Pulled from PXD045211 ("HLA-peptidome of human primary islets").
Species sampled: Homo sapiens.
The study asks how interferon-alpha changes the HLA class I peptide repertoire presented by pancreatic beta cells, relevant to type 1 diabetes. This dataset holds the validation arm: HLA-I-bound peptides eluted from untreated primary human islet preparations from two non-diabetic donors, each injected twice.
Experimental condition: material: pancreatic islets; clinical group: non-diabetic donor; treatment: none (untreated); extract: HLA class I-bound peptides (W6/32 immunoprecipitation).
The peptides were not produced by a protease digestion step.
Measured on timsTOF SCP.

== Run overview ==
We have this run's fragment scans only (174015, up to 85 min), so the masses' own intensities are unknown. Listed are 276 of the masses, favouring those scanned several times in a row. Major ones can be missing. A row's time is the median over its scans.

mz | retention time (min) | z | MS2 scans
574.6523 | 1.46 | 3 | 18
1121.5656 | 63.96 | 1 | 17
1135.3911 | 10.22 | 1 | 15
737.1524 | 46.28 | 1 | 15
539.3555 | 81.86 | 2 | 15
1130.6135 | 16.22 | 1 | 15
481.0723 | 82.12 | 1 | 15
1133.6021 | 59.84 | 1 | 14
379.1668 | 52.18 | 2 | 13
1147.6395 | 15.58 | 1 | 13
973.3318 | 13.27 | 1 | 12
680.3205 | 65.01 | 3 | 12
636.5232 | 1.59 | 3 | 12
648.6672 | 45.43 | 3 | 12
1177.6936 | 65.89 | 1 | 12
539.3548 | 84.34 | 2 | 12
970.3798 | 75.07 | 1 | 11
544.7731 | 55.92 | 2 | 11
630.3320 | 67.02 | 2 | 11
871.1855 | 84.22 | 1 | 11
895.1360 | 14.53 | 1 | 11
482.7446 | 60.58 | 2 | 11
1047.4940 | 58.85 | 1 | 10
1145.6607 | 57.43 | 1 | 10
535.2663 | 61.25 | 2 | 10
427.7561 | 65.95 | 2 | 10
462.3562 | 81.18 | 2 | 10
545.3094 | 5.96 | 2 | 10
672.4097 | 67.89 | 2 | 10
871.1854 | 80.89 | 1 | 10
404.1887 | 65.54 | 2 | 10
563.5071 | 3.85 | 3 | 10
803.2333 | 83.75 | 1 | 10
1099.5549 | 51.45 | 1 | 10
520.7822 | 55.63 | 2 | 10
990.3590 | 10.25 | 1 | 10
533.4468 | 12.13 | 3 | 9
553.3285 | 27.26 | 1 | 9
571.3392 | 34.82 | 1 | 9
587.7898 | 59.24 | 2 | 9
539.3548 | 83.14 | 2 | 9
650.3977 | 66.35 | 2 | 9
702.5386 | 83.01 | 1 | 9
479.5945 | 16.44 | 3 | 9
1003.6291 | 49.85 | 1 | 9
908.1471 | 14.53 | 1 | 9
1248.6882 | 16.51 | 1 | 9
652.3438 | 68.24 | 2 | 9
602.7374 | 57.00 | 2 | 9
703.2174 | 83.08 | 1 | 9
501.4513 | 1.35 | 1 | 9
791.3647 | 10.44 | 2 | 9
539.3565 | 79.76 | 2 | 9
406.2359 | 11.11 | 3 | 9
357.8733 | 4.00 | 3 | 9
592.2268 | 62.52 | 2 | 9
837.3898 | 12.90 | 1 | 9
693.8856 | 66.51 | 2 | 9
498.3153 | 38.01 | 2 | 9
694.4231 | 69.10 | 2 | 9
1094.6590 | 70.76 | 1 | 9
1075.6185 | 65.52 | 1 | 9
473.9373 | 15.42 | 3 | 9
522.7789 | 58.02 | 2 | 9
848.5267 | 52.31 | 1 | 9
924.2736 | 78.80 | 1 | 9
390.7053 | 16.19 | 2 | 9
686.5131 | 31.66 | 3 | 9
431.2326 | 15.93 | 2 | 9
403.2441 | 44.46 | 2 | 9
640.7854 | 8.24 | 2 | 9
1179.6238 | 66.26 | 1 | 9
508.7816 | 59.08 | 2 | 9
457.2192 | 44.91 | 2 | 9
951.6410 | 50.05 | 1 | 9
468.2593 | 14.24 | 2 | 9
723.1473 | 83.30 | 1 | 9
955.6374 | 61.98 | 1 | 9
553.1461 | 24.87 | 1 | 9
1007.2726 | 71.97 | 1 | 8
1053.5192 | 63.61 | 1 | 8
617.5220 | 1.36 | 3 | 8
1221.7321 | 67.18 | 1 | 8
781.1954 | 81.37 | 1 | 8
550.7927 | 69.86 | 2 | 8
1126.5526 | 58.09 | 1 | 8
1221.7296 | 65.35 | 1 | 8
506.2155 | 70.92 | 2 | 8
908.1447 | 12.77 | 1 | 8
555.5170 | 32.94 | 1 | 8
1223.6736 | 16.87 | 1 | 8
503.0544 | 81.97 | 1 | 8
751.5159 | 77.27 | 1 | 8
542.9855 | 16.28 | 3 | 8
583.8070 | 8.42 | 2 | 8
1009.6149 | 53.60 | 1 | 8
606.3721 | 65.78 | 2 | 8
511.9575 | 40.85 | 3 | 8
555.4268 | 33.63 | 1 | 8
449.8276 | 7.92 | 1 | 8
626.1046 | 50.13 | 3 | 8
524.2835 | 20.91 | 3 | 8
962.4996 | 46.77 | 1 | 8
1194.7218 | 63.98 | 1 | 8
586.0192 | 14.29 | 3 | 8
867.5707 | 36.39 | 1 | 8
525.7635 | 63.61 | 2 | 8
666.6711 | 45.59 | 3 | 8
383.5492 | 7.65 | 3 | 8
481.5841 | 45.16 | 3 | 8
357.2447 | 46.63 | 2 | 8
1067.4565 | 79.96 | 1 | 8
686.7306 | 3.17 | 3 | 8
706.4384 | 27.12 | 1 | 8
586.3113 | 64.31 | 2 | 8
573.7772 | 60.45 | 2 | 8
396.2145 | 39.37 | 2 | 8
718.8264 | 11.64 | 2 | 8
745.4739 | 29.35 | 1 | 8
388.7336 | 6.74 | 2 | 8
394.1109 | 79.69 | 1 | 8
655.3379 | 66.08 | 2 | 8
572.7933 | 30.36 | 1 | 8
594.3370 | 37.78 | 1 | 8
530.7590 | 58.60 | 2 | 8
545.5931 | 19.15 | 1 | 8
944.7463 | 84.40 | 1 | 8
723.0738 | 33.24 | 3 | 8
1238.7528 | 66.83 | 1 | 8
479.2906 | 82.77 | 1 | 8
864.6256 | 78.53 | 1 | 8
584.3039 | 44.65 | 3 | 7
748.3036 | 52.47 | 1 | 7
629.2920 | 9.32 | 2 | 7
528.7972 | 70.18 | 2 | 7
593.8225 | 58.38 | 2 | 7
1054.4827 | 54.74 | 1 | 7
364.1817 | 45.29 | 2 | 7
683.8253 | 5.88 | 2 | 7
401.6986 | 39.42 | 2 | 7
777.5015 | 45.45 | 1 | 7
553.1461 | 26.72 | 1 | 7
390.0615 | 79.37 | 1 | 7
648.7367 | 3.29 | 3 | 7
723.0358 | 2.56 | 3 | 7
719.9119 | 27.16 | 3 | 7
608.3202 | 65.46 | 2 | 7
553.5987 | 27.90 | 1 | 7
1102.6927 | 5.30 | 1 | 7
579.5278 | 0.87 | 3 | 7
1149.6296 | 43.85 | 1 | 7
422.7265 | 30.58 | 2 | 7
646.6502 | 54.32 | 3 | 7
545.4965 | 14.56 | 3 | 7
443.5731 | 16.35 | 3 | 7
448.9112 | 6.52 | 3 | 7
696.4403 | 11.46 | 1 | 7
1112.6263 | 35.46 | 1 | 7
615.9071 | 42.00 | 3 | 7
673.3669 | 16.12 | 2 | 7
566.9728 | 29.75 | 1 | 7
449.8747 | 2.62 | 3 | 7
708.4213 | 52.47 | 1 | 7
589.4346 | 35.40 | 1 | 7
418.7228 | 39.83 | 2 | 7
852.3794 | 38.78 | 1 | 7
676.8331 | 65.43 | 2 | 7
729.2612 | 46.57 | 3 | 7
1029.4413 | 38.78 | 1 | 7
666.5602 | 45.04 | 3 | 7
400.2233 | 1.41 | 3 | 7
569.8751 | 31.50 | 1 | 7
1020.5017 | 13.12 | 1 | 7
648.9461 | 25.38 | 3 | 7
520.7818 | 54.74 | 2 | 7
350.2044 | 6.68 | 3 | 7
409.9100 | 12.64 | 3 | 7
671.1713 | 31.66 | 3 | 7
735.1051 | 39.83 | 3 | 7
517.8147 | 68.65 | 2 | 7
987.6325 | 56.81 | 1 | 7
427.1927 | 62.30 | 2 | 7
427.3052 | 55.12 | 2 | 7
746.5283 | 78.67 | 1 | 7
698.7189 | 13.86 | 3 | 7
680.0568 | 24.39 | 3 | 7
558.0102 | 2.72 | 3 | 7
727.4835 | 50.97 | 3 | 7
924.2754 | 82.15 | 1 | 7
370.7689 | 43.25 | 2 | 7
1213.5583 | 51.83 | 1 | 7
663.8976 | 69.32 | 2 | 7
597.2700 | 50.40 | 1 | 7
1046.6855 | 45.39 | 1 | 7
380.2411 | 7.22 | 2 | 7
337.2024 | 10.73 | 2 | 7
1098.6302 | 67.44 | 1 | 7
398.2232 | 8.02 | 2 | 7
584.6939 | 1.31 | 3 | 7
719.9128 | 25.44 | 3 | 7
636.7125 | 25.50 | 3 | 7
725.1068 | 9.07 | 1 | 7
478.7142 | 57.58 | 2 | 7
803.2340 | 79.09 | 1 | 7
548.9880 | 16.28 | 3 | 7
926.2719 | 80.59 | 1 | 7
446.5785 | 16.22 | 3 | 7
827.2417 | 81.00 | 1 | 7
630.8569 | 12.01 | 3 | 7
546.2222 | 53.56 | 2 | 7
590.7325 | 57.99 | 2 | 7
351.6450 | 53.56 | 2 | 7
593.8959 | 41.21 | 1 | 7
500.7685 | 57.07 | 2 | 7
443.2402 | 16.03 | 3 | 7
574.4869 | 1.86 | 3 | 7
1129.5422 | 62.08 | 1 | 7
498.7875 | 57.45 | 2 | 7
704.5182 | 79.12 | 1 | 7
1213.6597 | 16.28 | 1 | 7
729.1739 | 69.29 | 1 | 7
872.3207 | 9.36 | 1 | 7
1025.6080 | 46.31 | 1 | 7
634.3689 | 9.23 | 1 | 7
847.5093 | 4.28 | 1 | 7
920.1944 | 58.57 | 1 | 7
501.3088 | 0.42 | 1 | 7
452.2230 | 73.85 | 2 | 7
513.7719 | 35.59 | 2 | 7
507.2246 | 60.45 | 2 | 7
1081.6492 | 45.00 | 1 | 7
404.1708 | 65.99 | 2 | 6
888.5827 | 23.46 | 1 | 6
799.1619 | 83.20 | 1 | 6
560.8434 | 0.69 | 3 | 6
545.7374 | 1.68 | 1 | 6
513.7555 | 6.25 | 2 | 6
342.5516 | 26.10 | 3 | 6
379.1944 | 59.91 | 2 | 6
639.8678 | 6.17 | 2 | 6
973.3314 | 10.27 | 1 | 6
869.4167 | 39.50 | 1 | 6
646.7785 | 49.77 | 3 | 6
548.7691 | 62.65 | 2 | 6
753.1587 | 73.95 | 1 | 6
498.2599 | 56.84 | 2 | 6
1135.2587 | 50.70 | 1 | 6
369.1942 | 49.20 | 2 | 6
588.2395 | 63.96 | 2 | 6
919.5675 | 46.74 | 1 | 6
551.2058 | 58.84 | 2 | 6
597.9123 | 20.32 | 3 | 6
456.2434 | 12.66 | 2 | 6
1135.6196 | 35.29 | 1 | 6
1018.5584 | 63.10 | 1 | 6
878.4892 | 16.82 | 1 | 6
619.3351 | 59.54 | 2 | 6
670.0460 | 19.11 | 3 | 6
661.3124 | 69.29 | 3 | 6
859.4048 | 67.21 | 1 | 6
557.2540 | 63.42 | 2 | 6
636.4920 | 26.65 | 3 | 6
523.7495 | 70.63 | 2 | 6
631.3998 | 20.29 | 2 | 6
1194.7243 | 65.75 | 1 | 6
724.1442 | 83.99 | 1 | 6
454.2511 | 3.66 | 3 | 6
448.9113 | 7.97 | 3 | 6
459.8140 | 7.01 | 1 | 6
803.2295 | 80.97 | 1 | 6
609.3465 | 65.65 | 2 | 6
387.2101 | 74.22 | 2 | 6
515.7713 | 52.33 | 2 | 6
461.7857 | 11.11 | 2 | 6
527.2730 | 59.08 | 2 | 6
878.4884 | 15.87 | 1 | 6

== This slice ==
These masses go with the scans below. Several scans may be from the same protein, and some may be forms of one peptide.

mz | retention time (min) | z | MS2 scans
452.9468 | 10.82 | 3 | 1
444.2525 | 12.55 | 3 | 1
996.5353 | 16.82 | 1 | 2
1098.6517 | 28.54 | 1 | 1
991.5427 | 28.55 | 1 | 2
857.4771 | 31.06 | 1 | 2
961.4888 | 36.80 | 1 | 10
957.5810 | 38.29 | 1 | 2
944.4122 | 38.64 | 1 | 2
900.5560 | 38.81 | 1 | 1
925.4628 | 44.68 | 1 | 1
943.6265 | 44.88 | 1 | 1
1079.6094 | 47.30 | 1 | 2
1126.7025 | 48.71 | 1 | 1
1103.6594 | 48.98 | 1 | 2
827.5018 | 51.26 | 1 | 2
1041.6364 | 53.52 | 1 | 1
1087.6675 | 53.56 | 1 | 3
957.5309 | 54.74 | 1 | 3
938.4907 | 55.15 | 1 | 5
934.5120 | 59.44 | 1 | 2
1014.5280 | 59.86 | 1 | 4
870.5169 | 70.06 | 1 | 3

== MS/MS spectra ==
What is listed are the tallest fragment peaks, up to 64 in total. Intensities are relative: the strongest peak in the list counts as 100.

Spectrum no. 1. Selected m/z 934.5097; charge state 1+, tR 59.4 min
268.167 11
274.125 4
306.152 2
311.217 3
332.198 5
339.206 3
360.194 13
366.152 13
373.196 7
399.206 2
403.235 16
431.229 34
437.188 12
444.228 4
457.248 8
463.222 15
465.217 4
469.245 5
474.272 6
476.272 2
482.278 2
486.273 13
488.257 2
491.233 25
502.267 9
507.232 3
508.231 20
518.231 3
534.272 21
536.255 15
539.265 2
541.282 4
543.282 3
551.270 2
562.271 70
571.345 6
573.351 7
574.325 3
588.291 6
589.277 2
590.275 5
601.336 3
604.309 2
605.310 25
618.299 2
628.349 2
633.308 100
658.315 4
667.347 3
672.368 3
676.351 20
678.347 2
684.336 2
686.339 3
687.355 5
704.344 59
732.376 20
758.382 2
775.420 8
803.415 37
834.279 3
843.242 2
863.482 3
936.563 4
Interpreted peaks:
| m/z | ion |
|---|---|
| 667.347 | y6 |
| 863.482 | y8 |
| 268.167 | b3 |
| 431.229 | b4 |
| 562.271 | b5 |
| 633.308 | b6 |
| 704.344 | b7 |
| 803.415 | b8 |
| 686.339 | b7-18 |
| 403.235 | a4 |
| 534.272 | a5 |
| 605.310 | a6 |
| 676.351 | a7 |
| 775.420 | a8 |
| 274.125 | int(MAA) |
| 360.194 | int(PVY) |
| 366.152 | int(YMA) |
| 373.196 | int(MAAV) |
| 437.188 | int(YMAA) |
| 465.217 | int(VYMA) |
| 491.233 | int(PVYM) |
Top candidate: APVYMAAVL [good]; or APVYMAAVI [speculative]
The I/L forms fit the peaks equally well.

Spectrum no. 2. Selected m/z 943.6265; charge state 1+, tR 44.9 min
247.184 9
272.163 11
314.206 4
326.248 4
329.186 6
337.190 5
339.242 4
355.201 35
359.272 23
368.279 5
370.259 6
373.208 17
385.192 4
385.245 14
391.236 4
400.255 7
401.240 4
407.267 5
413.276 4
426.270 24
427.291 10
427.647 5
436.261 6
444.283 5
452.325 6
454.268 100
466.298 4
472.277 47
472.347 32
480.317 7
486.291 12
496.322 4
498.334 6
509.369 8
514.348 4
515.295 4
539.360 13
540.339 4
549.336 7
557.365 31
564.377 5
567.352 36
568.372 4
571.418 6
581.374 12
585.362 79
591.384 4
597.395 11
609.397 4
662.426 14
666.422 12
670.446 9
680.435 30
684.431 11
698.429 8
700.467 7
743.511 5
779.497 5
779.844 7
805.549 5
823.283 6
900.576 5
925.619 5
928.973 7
Interpreted peaks:
| m/z | ion |
|---|---|
| 359.272 | y3 |
| 472.347 | y4 |
| 571.418 | y5 |
| 743.511 | y7 |
| 272.163 | b3 |
| 373.208 | b4 |
| 472.277 | b5 |
| 585.362 | b6 |
| 698.429 | b7 |
| 355.201 | b4-18 |
| 454.268 | b5-18 |
| 567.352 | b6-18 |
| 680.435 | b7-18 |
| 779.497 | b8-18 |
| 444.283 | a5 |
| 557.365 | a6 |
| 670.446 | a7 |
| 925.619 | p-18 |
| 314.206 | int(TVI) |
| 326.248 | int(VIL) |
| 385.245 | int(LATV) |
| 427.291 | int(TVIL) |
Top candidate: SLATVILVK [firm]

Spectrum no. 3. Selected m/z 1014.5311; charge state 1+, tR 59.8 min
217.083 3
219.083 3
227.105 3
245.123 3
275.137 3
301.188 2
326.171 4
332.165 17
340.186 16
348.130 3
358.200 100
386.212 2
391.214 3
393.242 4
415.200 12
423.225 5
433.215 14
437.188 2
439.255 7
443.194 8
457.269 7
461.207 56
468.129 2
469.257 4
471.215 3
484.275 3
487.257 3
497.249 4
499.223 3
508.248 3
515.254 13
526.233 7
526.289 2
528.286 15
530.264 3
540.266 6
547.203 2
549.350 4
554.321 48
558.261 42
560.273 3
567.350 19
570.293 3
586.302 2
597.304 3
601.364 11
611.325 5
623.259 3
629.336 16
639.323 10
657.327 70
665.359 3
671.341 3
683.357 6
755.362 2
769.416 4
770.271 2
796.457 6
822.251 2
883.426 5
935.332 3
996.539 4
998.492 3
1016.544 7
Interpreted peaks:
| m/z | ion |
|---|---|
| 358.200 | y3 |
| 457.269 | y4 |
| 554.321 | y5 |
| 683.357 | y6 |
| 796.457 | y7 |
| 219.083 | b2 |
| 332.165 | b3 |
| 461.207 | b4 |
| 558.261 | b5 |
| 657.327 | b6 |
| 883.426 | b8 |
| 340.186 | y3-18 |
| 439.255 | y4-18 |
| 665.359 | y6-18 |
| 443.194 | b4-18 |
| 639.323 | b6-18 |
| 433.215 | a4 |
| 530.264 | a5 |
| 629.336 | a6 |
| 227.105 | int(EP) |
| 326.171 | int(EPV) |
| 423.225 | int(EPVP) |
Top candidate: SMLEPVPEL [firm]

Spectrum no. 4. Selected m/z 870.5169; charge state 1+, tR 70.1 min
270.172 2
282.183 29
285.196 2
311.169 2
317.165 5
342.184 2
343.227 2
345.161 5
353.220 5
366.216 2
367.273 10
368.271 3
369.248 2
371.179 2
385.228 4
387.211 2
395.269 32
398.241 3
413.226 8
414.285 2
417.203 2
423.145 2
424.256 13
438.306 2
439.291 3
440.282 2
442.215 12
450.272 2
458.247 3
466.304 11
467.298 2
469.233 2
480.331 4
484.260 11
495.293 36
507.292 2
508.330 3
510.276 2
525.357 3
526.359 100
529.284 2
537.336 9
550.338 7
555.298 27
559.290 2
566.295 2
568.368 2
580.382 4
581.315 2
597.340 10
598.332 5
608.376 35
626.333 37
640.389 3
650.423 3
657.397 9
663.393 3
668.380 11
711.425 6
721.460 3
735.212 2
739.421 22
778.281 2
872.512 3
Interpreted peaks:
| m/z | ion |
|---|---|
| 526.359 | y5 |
| 657.397 | y6 |
| 345.161 | b4 |
| 442.215 | b5 |
| 555.298 | b6 |
| 626.333 | b7 |
| 739.421 | b8 |
| 317.165 | a4 |
| 598.332 | a7 |
| 711.425 | a8 |
| 282.183 | int(PLA) |
| 342.184 | int(MPL) |
| 371.179 | int(AAMP) |
| 395.269 | int(PLAL) |
| 413.226 | int(AMPL) |
Top candidate: AAAMPLALL [firm]

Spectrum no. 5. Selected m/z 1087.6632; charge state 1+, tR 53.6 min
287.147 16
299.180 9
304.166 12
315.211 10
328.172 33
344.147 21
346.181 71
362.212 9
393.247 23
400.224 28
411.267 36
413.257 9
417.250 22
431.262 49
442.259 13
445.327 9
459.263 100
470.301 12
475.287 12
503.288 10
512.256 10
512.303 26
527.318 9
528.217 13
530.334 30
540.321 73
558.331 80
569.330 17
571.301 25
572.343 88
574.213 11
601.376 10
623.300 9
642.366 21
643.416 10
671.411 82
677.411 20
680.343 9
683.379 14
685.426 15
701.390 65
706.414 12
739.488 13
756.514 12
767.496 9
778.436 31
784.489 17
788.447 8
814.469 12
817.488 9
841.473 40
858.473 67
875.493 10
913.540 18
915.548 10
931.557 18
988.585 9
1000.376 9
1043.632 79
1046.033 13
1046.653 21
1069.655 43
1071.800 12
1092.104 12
Interpreted peaks:
| m/z | ion |
|---|---|
| 304.166 | y2 |
| 417.250 | y3 |
| 530.334 | y4 |
| 677.411 | y5 |
| 778.436 | y6 |
| 875.493 | y7 |
| 988.585 | y8 |
| 411.267 | b4 |
| 558.331 | b5 |
| 671.411 | b6 |
| 784.489 | b7 |
| 913.540 | b8 |
| 512.303 | y4-18 |
| 858.473 | y7-17 |
| 393.247 | b4-18 |
| 540.321 | b5-18 |
| 643.416 | a6 |
| 756.514 | a7 |
| 1069.655 | p-18 |
| 328.172 | int(PTF-18) |
| 346.181 | int(PTF) |
| 362.212 | int(TFI) |
| 459.263 | int(LPTF) |
| 475.287 | int(TFIL) |
| 503.288 | int(FILE) |
| 572.343 | int(PTFIL) |
| 701.390 | int(PTFILE) |
Top candidate: VLPTFILER [firm]

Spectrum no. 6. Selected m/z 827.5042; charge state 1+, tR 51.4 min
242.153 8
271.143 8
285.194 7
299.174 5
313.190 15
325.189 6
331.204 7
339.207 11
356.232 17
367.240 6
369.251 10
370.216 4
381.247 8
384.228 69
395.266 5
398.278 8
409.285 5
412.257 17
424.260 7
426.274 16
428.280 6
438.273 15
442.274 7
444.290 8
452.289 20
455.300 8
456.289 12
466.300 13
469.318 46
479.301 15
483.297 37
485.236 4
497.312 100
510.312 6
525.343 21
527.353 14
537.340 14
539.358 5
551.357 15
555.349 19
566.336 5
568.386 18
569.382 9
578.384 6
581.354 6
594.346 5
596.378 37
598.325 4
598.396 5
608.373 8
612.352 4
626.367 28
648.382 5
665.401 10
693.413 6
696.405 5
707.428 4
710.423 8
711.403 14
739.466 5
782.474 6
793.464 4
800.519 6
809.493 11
Interpreted peaks:
| m/z | ion |
|---|---|
| 331.204 | y3 |
| 444.290 | y4 |
| 242.153 | b3 |
| 313.190 | b4 |
| 384.228 | b5 |
| 497.312 | b6 |
| 596.378 | b7 |
| 710.423 | b8 |
| 426.274 | y4-18 |
| 626.367 | y7-17 |
| 479.301 | b6-18 |
| 578.384 | b7-18 |
| 693.413 | b8-17 |
| 285.194 | a4 |
| 356.232 | a5 |
| 469.318 | a6 |
| 568.386 | a7 |
| 809.493 | p-18 |
| 569.382 | a7+i |
Top candidate: ALGAALVNV [tentative]; or ALQALVGGV [tentative]
The evidence is split between these peptides.

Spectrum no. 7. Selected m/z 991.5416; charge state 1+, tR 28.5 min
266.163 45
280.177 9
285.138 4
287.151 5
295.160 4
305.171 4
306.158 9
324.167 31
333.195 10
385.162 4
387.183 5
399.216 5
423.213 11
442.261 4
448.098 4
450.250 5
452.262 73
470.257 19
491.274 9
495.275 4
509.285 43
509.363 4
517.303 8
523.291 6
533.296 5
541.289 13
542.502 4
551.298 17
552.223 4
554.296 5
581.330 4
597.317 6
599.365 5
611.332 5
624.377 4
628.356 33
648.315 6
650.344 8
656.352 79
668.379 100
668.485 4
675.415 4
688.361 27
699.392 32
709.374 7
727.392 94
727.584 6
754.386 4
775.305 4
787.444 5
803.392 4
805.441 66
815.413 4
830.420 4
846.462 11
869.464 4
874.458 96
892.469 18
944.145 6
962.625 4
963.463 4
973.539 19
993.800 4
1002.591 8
Interpreted peaks:
| m/z | ion |
|---|---|
| 668.379 | y6 |
| 805.441 | y7 |
| 324.167 | b3 |
| 452.262 | b4 |
| 509.285 | b5 |
| 656.352 | b6 |
| 727.392 | b7 |
| 874.458 | b8 |
| 491.274 | b5-18 |
| 709.374 | b7-18 |
| 628.356 | a6 |
| 699.392 | a7 |
| 846.462 | a8 |
| 266.163 | int(HK) |
| 333.195 | int(KGF) |
| 470.257 | int(HKGF) |
Top candidate: SVHKGFAFV [firm]

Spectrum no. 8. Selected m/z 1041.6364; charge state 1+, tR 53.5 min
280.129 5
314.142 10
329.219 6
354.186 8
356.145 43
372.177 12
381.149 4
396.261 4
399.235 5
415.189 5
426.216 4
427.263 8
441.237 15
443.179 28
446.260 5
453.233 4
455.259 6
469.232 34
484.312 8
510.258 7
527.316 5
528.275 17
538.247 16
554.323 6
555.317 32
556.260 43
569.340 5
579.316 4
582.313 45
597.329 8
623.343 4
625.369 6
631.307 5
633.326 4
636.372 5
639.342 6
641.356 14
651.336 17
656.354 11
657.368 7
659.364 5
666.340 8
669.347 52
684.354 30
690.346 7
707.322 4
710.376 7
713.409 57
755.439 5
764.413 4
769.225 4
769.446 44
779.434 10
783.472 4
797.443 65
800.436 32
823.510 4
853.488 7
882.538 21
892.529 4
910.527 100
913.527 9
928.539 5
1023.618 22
Interpreted peaks:
| m/z | ion |
|---|---|
| 713.409 | y6 |
| 800.436 | y7 |
| 913.527 | y8 |
| 329.219 | b3 |
| 555.317 | b5 |
| 684.354 | b6 |
| 797.443 | b7 |
| 910.527 | b8 |
| 779.434 | b7-18 |
| 527.316 | a5 |
| 656.354 | a6 |
| 769.446 | a7 |
| 882.538 | a8 |
| 1023.618 | p-18 |
| 356.145 | int(PEE) |
| 372.177 | int(EEL) |
| 443.179 | int(SPEE) |
| 469.232 | int(PEEL) |
| 582.313 | int(PEELL) |
| 657.368 | a6+i |
Top candidate: KLSPEELLL [firm]

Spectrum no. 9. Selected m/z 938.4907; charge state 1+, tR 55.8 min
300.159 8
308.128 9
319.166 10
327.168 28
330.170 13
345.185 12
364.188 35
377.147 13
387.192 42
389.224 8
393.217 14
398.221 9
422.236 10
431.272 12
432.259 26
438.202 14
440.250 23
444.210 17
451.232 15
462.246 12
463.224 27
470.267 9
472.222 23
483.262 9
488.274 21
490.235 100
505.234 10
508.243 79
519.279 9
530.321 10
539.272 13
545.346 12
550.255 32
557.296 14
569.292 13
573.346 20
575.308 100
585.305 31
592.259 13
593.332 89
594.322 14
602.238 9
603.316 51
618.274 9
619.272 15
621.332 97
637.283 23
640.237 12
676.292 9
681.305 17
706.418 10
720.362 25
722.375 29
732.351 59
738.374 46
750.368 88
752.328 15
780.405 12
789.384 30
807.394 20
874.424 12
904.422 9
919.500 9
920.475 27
Interpreted peaks:
| m/z | ion |
|---|---|
| 488.274 | y5 |
| 575.308 | y6 |
| 738.374 | y7 |
| 364.188 | b3 |
| 508.243 | b5 |
| 621.332 | b6 |
| 750.368 | b7 |
| 807.394 | b8 |
| 300.159 | y3-18 |
| 470.267 | y5-18 |
| 557.296 | y6-18 |
| 720.362 | y7-18 |
| 490.235 | b5-18 |
| 603.316 | b6-18 |
| 732.351 | b7-18 |
| 789.384 | b8-18 |
| 593.332 | a6 |
| 722.375 | a7 |
| 920.475 | p-18 |
| 308.128 | int(YSG) |
| 387.192 | int(SGIE) |
Top candidate: SLYSGIEGL [firm]

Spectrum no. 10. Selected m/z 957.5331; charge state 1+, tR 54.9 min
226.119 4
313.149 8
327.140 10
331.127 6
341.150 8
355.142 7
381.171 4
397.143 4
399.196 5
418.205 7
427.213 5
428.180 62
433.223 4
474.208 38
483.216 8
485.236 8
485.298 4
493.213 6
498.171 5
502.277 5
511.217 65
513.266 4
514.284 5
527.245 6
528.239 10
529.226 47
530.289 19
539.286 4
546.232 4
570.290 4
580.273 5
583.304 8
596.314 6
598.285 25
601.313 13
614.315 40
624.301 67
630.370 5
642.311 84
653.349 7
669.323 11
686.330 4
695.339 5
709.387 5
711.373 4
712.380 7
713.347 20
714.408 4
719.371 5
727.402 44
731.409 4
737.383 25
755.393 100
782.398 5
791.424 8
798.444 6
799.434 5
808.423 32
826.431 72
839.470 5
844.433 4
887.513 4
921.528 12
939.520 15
Interpreted peaks:
| m/z | ion |
|---|---|
| 226.119 | b2 |
| 313.149 | b3 |
| 428.180 | b4 |
| 529.226 | b5 |
| 642.311 | b6 |
| 755.393 | b7 |
| 826.431 | b8 |
| 714.408 | y7-18 |
| 511.217 | b5-18 |
| 624.301 | b6-18 |
| 737.383 | b7-18 |
| 808.423 | b8-18 |
| 614.315 | a6 |
| 727.402 | a7 |
| 798.444 | a8 |
| 939.520 | p-18 |
| 331.127 | int(QSD) |
| 799.434 | a8+i |
Top candidate: PQSDTILAI [firm]

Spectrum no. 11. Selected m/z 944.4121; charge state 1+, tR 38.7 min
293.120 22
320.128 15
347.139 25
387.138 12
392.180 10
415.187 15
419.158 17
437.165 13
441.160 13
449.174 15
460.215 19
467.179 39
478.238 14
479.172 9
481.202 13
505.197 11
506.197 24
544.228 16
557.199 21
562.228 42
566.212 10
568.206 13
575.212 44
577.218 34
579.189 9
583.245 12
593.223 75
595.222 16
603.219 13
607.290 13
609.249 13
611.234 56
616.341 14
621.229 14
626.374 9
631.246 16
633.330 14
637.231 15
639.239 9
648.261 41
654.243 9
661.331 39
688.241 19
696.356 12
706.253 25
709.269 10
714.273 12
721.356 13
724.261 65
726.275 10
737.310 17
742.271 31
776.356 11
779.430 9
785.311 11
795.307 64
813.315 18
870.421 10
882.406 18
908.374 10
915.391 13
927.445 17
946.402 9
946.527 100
Interpreted peaks:
| m/z | ion |
|---|---|
| 478.238 | y5 |
| 607.290 | y6 |
| 467.179 | b4 |
| 611.234 | b6 |
| 742.271 | b7 |
| 813.315 | b8 |
| 460.215 | y5-18 |
| 449.174 | b4-18 |
| 506.197 | b5-18 |
| 593.223 | b6-18 |
| 724.261 | b7-18 |
| 795.307 | b8-18 |
| 583.245 | a6 |
| 714.273 | a7 |
| 785.311 | a8 |
| 347.139 | int(GSMA) |
| 437.165 | int(SYEG) |
Top candidate: SSYEGSMAL [firm]

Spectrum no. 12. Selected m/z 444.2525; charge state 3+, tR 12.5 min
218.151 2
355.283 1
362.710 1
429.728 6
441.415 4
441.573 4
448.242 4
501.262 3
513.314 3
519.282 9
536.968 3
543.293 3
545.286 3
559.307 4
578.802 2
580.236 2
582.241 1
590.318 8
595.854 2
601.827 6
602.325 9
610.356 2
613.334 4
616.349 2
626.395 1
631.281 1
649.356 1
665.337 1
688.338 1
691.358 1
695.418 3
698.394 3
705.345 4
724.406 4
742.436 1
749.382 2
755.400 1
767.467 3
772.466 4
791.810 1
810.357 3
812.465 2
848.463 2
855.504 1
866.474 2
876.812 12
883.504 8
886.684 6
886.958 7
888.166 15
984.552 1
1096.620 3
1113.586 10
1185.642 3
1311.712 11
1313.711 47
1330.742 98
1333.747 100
Interpreted peaks:
| m/z | ion |
|---|---|
| 218.151 | y2 |
| 448.242 | y4 |
| 519.282 | y5 |
| 590.318 | y6 |
| 705.345 | y7 |
| 545.286 | y10^2 |
| 601.827 | y11^2 |
| 513.314 | b4 |
| 626.395 | b5 |
| 812.465 | b7 |
| 883.504 | b8 |
| 984.552 | b9 |
| 1113.586 | b10 |
| 724.406 | b6-17 |
| 362.710 | b6-17^2 |
| 866.474 | b8-17 |
| 855.504 | a8 |
| 1330.742 | p |
Top candidate: KIRDIDAATEAK [firm]

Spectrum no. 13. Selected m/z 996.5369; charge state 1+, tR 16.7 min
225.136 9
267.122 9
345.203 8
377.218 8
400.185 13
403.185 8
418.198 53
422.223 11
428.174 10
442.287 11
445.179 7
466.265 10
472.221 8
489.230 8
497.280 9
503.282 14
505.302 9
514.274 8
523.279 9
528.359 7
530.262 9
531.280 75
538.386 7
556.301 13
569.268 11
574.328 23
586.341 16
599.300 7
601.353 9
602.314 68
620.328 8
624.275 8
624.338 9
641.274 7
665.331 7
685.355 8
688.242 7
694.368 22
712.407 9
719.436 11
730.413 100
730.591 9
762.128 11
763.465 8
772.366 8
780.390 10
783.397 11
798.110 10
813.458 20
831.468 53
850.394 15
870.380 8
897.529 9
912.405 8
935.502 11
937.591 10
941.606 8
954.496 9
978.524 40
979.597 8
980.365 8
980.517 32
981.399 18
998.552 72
Interpreted peaks:
| m/z | ion |
|---|---|
| 466.265 | y4 |
| 694.368 | y6 |
| 418.198 | b4 |
| 531.280 | b5 |
| 602.314 | b6 |
| 730.413 | b7 |
| 831.468 | b8 |
| 377.218 | y3-18 |
| 400.185 | b4-18 |
| 712.407 | b7-18 |
| 813.458 | b8-18 |
| 503.282 | a5 |
| 574.328 | a6 |
| 978.524 | p-18 |
| 403.185 | int(SSDI) |
Top candidate: KSSDIAKTF [firm]

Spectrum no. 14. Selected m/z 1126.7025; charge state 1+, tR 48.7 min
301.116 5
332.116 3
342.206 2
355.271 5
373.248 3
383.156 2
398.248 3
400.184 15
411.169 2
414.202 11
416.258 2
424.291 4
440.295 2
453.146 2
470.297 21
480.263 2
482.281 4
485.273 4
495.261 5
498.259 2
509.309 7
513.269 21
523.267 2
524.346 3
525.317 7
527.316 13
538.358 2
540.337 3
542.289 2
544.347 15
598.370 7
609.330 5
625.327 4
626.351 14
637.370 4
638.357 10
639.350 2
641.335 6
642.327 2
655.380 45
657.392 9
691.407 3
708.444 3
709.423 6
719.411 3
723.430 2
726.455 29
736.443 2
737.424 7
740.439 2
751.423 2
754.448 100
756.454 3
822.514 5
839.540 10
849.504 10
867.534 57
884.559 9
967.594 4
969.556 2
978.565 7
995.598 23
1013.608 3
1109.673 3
Interpreted peaks:
| m/z | ion |
|---|---|
| 373.248 | y3 |
| 657.392 | y6 |
| 355.271 | b3 |
| 470.297 | b4 |
| 527.316 | b5 |
| 655.380 | b6 |
| 754.448 | b7 |
| 867.534 | b8 |
| 995.598 | b9 |
| 509.309 | b5-18 |
| 637.370 | b6-18 |
| 638.357 | b6-17 |
| 736.443 | b7-18 |
| 737.424 | b7-17 |
| 849.504 | b8-18 |
| 978.565 | b9-17 |
| 726.455 | a7 |
| 839.540 | a8 |
| 967.594 | a9 |
| 1109.673 | p-17 |
| 301.116 | int(DGQ) |
| 342.206 | int(LID) |
| 400.184 | int(DGQV) |
| 414.202 | int(IDGQ) |
| 639.350 | b6-17+i |
Top candidate: KLIDGQVIQL [firm]

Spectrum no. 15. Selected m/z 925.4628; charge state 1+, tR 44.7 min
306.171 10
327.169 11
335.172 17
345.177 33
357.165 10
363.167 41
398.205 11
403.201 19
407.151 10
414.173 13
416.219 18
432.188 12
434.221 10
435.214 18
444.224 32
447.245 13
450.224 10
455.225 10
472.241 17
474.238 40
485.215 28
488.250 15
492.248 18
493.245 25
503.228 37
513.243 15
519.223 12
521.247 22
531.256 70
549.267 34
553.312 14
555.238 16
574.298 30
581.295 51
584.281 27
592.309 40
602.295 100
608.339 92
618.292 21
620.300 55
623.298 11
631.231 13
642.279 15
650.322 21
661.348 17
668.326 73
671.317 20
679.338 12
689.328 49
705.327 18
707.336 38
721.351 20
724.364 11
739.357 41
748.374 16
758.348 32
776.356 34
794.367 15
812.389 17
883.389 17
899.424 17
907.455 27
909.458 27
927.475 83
Interpreted peaks:
| m/z | ion |
|---|---|
| 306.171 | y3 |
| 434.221 | y5 |
| 581.295 | y6 |
| 668.326 | y7 |
| 739.357 | y8 |
| 345.177 | b4 |
| 492.248 | b5 |
| 549.267 | b6 |
| 620.300 | b7 |
| 707.336 | b8 |
| 794.367 | b9 |
| 416.219 | y5-18 |
| 650.322 | y7-18 |
| 721.351 | y8-18 |
| 474.238 | b5-18 |
| 531.256 | b6-18 |
| 602.295 | b7-18 |
| 689.328 | b8-18 |
| 776.356 | b9-18 |
| 592.309 | a7 |
| 679.338 | a8 |
| 907.455 | p-18 |
| 363.167 | int(ASFG) |
Top candidate: SVASFGASSL [firm]

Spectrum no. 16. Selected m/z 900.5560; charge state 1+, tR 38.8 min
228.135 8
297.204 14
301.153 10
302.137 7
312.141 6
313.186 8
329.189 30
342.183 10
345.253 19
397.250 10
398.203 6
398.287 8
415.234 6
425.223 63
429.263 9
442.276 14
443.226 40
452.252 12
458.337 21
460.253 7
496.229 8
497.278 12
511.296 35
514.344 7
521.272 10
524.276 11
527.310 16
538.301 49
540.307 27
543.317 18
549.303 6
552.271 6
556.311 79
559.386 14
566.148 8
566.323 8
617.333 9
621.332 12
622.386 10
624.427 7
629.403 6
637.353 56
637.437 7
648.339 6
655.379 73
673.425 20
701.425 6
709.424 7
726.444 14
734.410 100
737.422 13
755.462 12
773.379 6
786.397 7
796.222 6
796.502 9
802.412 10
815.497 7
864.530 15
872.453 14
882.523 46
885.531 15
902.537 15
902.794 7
Interpreted peaks:
| m/z | ion |
|---|---|
| 345.253 | y3 |
| 458.337 | y4 |
| 559.386 | y5 |
| 673.425 | y6 |
| 228.135 | b2 |
| 342.183 | b3 |
| 443.226 | b4 |
| 556.311 | b5 |
| 655.379 | b6 |
| 425.223 | b4-18 |
| 538.301 | b5-18 |
| 737.422 | b7-17 |
| 415.234 | a4 |
| 329.189 | int(LNT) |
Top candidate: NLNTLVVK [firm]

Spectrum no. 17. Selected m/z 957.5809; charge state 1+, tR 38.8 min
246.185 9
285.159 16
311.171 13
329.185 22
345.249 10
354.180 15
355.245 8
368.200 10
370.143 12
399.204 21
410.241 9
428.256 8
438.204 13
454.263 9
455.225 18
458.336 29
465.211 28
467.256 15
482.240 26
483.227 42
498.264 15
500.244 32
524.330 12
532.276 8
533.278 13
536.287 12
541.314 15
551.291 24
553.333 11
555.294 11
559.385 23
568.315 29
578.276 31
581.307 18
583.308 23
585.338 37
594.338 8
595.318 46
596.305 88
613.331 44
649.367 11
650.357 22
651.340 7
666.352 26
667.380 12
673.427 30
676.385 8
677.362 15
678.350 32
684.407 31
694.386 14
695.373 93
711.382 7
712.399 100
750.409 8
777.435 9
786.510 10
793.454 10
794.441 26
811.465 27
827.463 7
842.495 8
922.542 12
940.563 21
Compared with scan 16, this peptide measures about 57.02 Da heavier. The peaks in common include scan 16's y3, y4, y5 and y6. Shifted by that mass: scan 16's b2 to 285.159 (b3 here), b3 to 399.204 (b4 here), b4 to 500.244 (b5 here), b5 to 613.331 (b6 here), b6 to 712.399 (b7 here).
Interpreted peaks:
| m/z | ion |
|---|---|
| 246.185 | y2 |
| 345.249 | y3 |
| 458.336 | y4 |
| 559.385 | y5 |
| 673.427 | y6 |
| 786.510 | y7 |
| 285.159 | b3 |
| 399.204 | b4 |
| 500.244 | b5 |
| 613.331 | b6 |
| 712.399 | b7 |
| 811.465 | b8 |
| 482.240 | b5-18 |
| 483.227 | b5-17 |
| 595.318 | b6-18 |
| 596.305 | b6-17 |
| 694.386 | b7-18 |
| 695.373 | b7-17 |
| 793.454 | b8-18 |
| 794.441 | b8-17 |
| 585.338 | a6 |
| 684.407 | a7 |
| 940.563 | p-17 |
| 311.171 | int(LNT-18) |
| 329.185 | int(LNT) |
| 428.256 | int(NTLV) |
Top candidate: GNLNTLVVK [firm]

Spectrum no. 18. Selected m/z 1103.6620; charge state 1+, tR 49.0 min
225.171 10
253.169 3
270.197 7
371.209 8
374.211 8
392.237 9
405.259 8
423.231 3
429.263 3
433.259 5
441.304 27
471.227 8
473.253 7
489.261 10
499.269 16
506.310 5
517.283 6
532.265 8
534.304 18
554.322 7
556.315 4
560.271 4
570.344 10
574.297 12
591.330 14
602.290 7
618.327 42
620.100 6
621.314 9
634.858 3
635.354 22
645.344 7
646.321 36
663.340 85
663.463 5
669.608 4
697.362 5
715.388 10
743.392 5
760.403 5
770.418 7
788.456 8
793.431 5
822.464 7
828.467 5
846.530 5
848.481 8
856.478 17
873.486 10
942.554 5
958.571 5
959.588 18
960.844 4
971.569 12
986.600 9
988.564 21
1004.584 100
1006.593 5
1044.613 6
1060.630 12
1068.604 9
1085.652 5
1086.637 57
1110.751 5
Interpreted peaks:
| m/z | ion |
|---|---|
| 441.304 | y4 |
| 570.344 | y5 |
| 270.197 | b2 |
| 433.259 | b3 |
| 534.304 | b4 |
| 663.340 | b5 |
| 760.403 | b6 |
| 873.486 | b7 |
| 986.600 | b8 |
| 517.283 | b4-17 |
| 645.344 | b5-18 |
| 646.321 | b5-17 |
| 743.392 | b6-17 |
| 856.478 | b7-17 |
| 405.259 | a3 |
| 506.310 | a4 |
| 635.354 | a5 |
| 958.571 | a8 |
| 1085.652 | p-18 |
| 1086.637 | p-17 |
Top candidate: RLYTEPLLV [firm]

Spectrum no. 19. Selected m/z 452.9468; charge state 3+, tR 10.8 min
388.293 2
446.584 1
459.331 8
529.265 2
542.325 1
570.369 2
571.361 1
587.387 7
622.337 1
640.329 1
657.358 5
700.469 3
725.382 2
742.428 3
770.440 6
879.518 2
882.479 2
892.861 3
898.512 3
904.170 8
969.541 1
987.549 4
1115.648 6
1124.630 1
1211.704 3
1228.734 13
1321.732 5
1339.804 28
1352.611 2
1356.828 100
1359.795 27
Interpreted peaks:
| m/z | ion |
|---|---|
| 388.293 | y3 |
| 459.331 | y4 |
| 587.387 | y5 |
| 700.469 | y6 |
| 987.549 | y9 |
| 1115.648 | y10 |
| 1228.734 | y11 |
| 542.325 | b5 |
| 657.358 | b6 |
| 770.440 | b7 |
| 898.512 | b8 |
| 969.541 | b9 |
| 570.369 | y5-17 |
| 1211.704 | y11-17 |
| 640.329 | b6-17 |
| 1356.828 | p |
Top candidate: KLKGDDLQAIKK [firm]

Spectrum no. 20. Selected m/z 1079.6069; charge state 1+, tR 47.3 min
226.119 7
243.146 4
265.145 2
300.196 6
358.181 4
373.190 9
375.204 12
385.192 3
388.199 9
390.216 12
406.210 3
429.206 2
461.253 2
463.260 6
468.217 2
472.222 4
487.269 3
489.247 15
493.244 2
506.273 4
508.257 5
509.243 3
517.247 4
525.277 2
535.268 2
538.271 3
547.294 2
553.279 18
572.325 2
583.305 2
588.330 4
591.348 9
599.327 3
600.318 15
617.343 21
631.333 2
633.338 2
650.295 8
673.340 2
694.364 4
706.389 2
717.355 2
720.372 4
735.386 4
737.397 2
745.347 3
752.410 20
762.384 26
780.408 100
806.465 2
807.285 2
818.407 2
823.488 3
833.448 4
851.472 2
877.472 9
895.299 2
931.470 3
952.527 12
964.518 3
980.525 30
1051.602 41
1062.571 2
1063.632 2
Interpreted peaks:
| m/z | ion |
|---|---|
| 300.196 | y3 |
| 463.260 | y4 |
| 591.348 | y5 |
| 375.204 | b3 |
| 489.247 | b4 |
| 617.343 | b5 |
| 780.408 | b6 |
| 877.472 | b7 |
| 472.222 | b4-17 |
| 599.327 | b5-18 |
| 600.318 | b5-17 |
| 762.384 | b6-18 |
| 931.470 | b8-17 |
| 461.253 | a4 |
| 752.410 | a6 |
| 1062.571 | p-17 |
| 243.146 | int(NK) |
| 390.216 | int(FNK) |
| 406.210 | int(NKY) |
| 553.279 | int(FNKY) |
Top candidate: NLFNKYPAL [firm]

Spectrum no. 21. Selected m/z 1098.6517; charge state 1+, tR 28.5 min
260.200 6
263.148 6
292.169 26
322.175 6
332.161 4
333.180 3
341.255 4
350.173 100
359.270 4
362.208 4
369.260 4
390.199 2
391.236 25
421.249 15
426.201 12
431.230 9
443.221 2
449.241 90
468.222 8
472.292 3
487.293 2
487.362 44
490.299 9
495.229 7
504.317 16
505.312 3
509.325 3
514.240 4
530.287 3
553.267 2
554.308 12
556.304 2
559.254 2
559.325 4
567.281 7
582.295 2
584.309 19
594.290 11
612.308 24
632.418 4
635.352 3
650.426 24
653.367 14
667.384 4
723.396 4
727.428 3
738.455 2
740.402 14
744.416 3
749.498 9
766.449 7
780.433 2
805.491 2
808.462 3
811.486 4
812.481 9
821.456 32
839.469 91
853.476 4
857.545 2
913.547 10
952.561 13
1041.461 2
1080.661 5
Interpreted peaks:
| m/z | ion |
|---|---|
| 260.200 | y2 |
| 359.270 | y3 |
| 487.362 | y4 |
| 650.426 | y5 |
| 749.498 | y6 |
| 350.173 | b3 |
| 449.241 | b4 |
| 612.308 | b5 |
| 740.402 | b6 |
| 839.469 | b7 |
| 952.561 | b8 |
| 341.255 | y3-18 |
| 431.230 | b4-18 |
| 594.290 | b5-18 |
| 821.456 | b7-18 |
| 322.175 | a3 |
| 421.249 | a4 |
| 584.309 | a5 |
| 811.486 | a7 |
| 1080.661 | p-18 |
| 292.169 | int(YK) |
| 362.208 | int(VYV) |
| 391.236 | int(VYK) |
| 426.201 | int(YVY) |
| 490.299 | int(VYKV) |
| 504.317 | int(YKVL) |
| 554.308 | int(YVYK) |
| 505.312 | int(YKVL)+i |
Top candidate: SVYVYKVLK [firm]

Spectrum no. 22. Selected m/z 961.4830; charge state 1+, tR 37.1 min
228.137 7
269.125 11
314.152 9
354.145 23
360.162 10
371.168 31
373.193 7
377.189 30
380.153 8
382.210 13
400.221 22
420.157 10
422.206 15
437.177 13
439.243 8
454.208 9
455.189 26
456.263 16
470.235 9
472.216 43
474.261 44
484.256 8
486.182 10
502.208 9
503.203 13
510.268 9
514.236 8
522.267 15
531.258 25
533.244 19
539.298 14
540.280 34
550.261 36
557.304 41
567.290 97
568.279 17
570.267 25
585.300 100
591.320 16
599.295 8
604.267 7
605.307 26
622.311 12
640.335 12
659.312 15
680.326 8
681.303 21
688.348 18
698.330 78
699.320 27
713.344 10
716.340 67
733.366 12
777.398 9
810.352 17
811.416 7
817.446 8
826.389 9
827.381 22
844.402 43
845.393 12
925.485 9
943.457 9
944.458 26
Interpreted peaks:
| m/z | ion |
|---|---|
| 377.189 | y3 |
| 591.320 | y5 |
| 371.168 | b4 |
| 472.216 | b5 |
| 585.300 | b6 |
| 716.340 | b7 |
| 844.402 | b8 |
| 228.137 | y2-18 |
| 354.145 | b4-17 |
| 454.208 | b5-18 |
| 455.189 | b5-17 |
| 567.290 | b6-18 |
| 568.279 | b6-17 |
| 698.330 | b7-18 |
| 699.320 | b7-17 |
| 826.389 | b8-18 |
| 827.381 | b8-17 |
| 557.304 | a6 |
| 688.348 | a7 |
| 944.458 | p-17 |
| 314.152 | int(QGQ) |
| 373.193 | int(IMQ) |
| 400.221 | int(GQTI) |
| 845.393 | b8+i |
Top candidate: GQGQTIMQV [firm]

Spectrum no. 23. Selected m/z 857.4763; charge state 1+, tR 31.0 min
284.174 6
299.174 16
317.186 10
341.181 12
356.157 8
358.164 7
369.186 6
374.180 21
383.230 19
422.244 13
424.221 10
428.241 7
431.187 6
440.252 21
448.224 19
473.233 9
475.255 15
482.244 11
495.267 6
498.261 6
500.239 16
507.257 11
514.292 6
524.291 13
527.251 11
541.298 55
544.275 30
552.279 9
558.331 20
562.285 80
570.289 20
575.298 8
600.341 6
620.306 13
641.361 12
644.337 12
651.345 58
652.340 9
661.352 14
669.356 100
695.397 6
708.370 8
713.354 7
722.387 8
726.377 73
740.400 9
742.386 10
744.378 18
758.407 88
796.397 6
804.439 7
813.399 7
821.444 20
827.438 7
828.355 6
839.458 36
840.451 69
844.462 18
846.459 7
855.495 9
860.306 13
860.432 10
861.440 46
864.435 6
Interpreted peaks:
| m/z | ion |
|---|---|
| 317.186 | y3 |
| 475.255 | y5 |
| 562.285 | y6 |
| 661.352 | y7 |
| 758.407 | y8 |
| 383.230 | b4 |
| 440.252 | b5 |
| 541.298 | b6 |
| 669.356 | b7 |
| 726.377 | b8 |
| 299.174 | y3-18 |
| 544.275 | y6-18 |
| 644.337 | y7-17 |
| 740.400 | y8-18 |
| 422.244 | b5-18 |
| 651.345 | b7-18 |
| 652.340 | b7-17 |
| 708.370 | b8-18 |
| 641.361 | a7 |
| 839.458 | p-18 |
| 840.451 | p-17 |
| 341.181 | int(PVSG) |
| 570.289 | int(PVSGTQ) |
Top candidate: VPVSGTQGL [firm]

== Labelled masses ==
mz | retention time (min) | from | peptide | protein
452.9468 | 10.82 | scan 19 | KLKGDDLQAIKK | HNRNPC
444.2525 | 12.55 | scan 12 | KIRDIDAATEAK | OSBPL9
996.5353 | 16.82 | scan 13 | KSSDIAKTF | PLS3
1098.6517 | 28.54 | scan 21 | SVYVYKVLK | H2BC5 (or a close relative)
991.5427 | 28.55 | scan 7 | SVHKGFAFV | HNRNPC (or a close relative)
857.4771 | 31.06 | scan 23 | VPVSGTQGL | NFYA
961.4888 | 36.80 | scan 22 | GQGQTIMQV | NFYA
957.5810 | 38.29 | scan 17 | GNLNTLVVK | HNRNPC (or a close relative)
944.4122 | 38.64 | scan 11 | SSYEGSMAL | PARD3
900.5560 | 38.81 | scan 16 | NLNTLVVK | HNRNPC (or a close relative)
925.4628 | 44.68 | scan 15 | SVASFGASSL | UBE4B
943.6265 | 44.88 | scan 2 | SLATVILVK | CAMKK2
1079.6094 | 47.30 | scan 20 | NLFNKYPAL | PLS3
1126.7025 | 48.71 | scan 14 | KLIDGQVIQL | ZNF143
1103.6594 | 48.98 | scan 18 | RLYTEPLLV | PIGT
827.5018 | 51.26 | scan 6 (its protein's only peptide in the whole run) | ALGAALVNV (uncertain) | ABCB8, if the peptide is right (rests on one peptide)
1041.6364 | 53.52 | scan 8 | KLSPEELLL | PLS3 (or a close relative)
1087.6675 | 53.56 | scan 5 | VLPTFILER | OSBPL9
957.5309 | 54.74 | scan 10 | PQSDTILAI | ZNF143
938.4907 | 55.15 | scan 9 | SLYSGIEGL | PARD3
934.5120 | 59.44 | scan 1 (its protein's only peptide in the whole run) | APVYMAAVL | H2AC20 (or a close relative) (rests on one peptide)
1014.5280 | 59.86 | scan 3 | SMLEPVPEL | UBE4B
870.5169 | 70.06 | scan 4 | AAAMPLALL | PIGT

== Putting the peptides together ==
- Scans 3 and 15: 2 peptides of Ubiquitin conjugation factor E4 B (UBE4B, O95155). These scans cover residues 259-268 and 1278-1286 of its 1302 residues.
- Scans 4 and 18: 2 peptides of GPI-anchor transamidase component PIGT (PIGT, Q969N2). These scans cover residues 2-10 and 507-515 of its 578 residues.
- Scans 5 and 12: 2 peptides of Oxysterol-binding protein-related protein 9 (OSBPL9, Q96SU4). These scans cover residues 392-400 and 677-688 of its 736 residues.
- Scans 7, 16, 17 and 19: 4 peptides of Heterogeneous nuclear ribonucleoproteins C1/C2 (HNRNPC, P07910). These scans cover residues 21-29, 47-55 and 187-198 of its 306 residues. 3 of the peptides could also come from a close relative.
- Scans 8, 13 and 20: 3 peptides of Plastin-3 (PLS3, P13797). These scans cover residues 85-93, 266-274 and 372-380 of its 630 residues. 1 of the peptides could also come from a close relative.
- Scans 9 and 11: 2 peptides of Partitioning defective 3 homolog (PARD3, Q8TEW0). These scans cover residues 717-725 and 1102-1110 of its 1356 residues.
- Scans 10 and 14: 2 peptides of Zinc finger protein 143 (ZNF143, P52747). These scans cover residues 71-80 and 152-160 of its 638 residues.
- Scans 22 and 23: 2 peptides of Nuclear transcription factor Y subunit alpha (NFYA, P23511). These scans cover residues 85-101 of its 347 residues.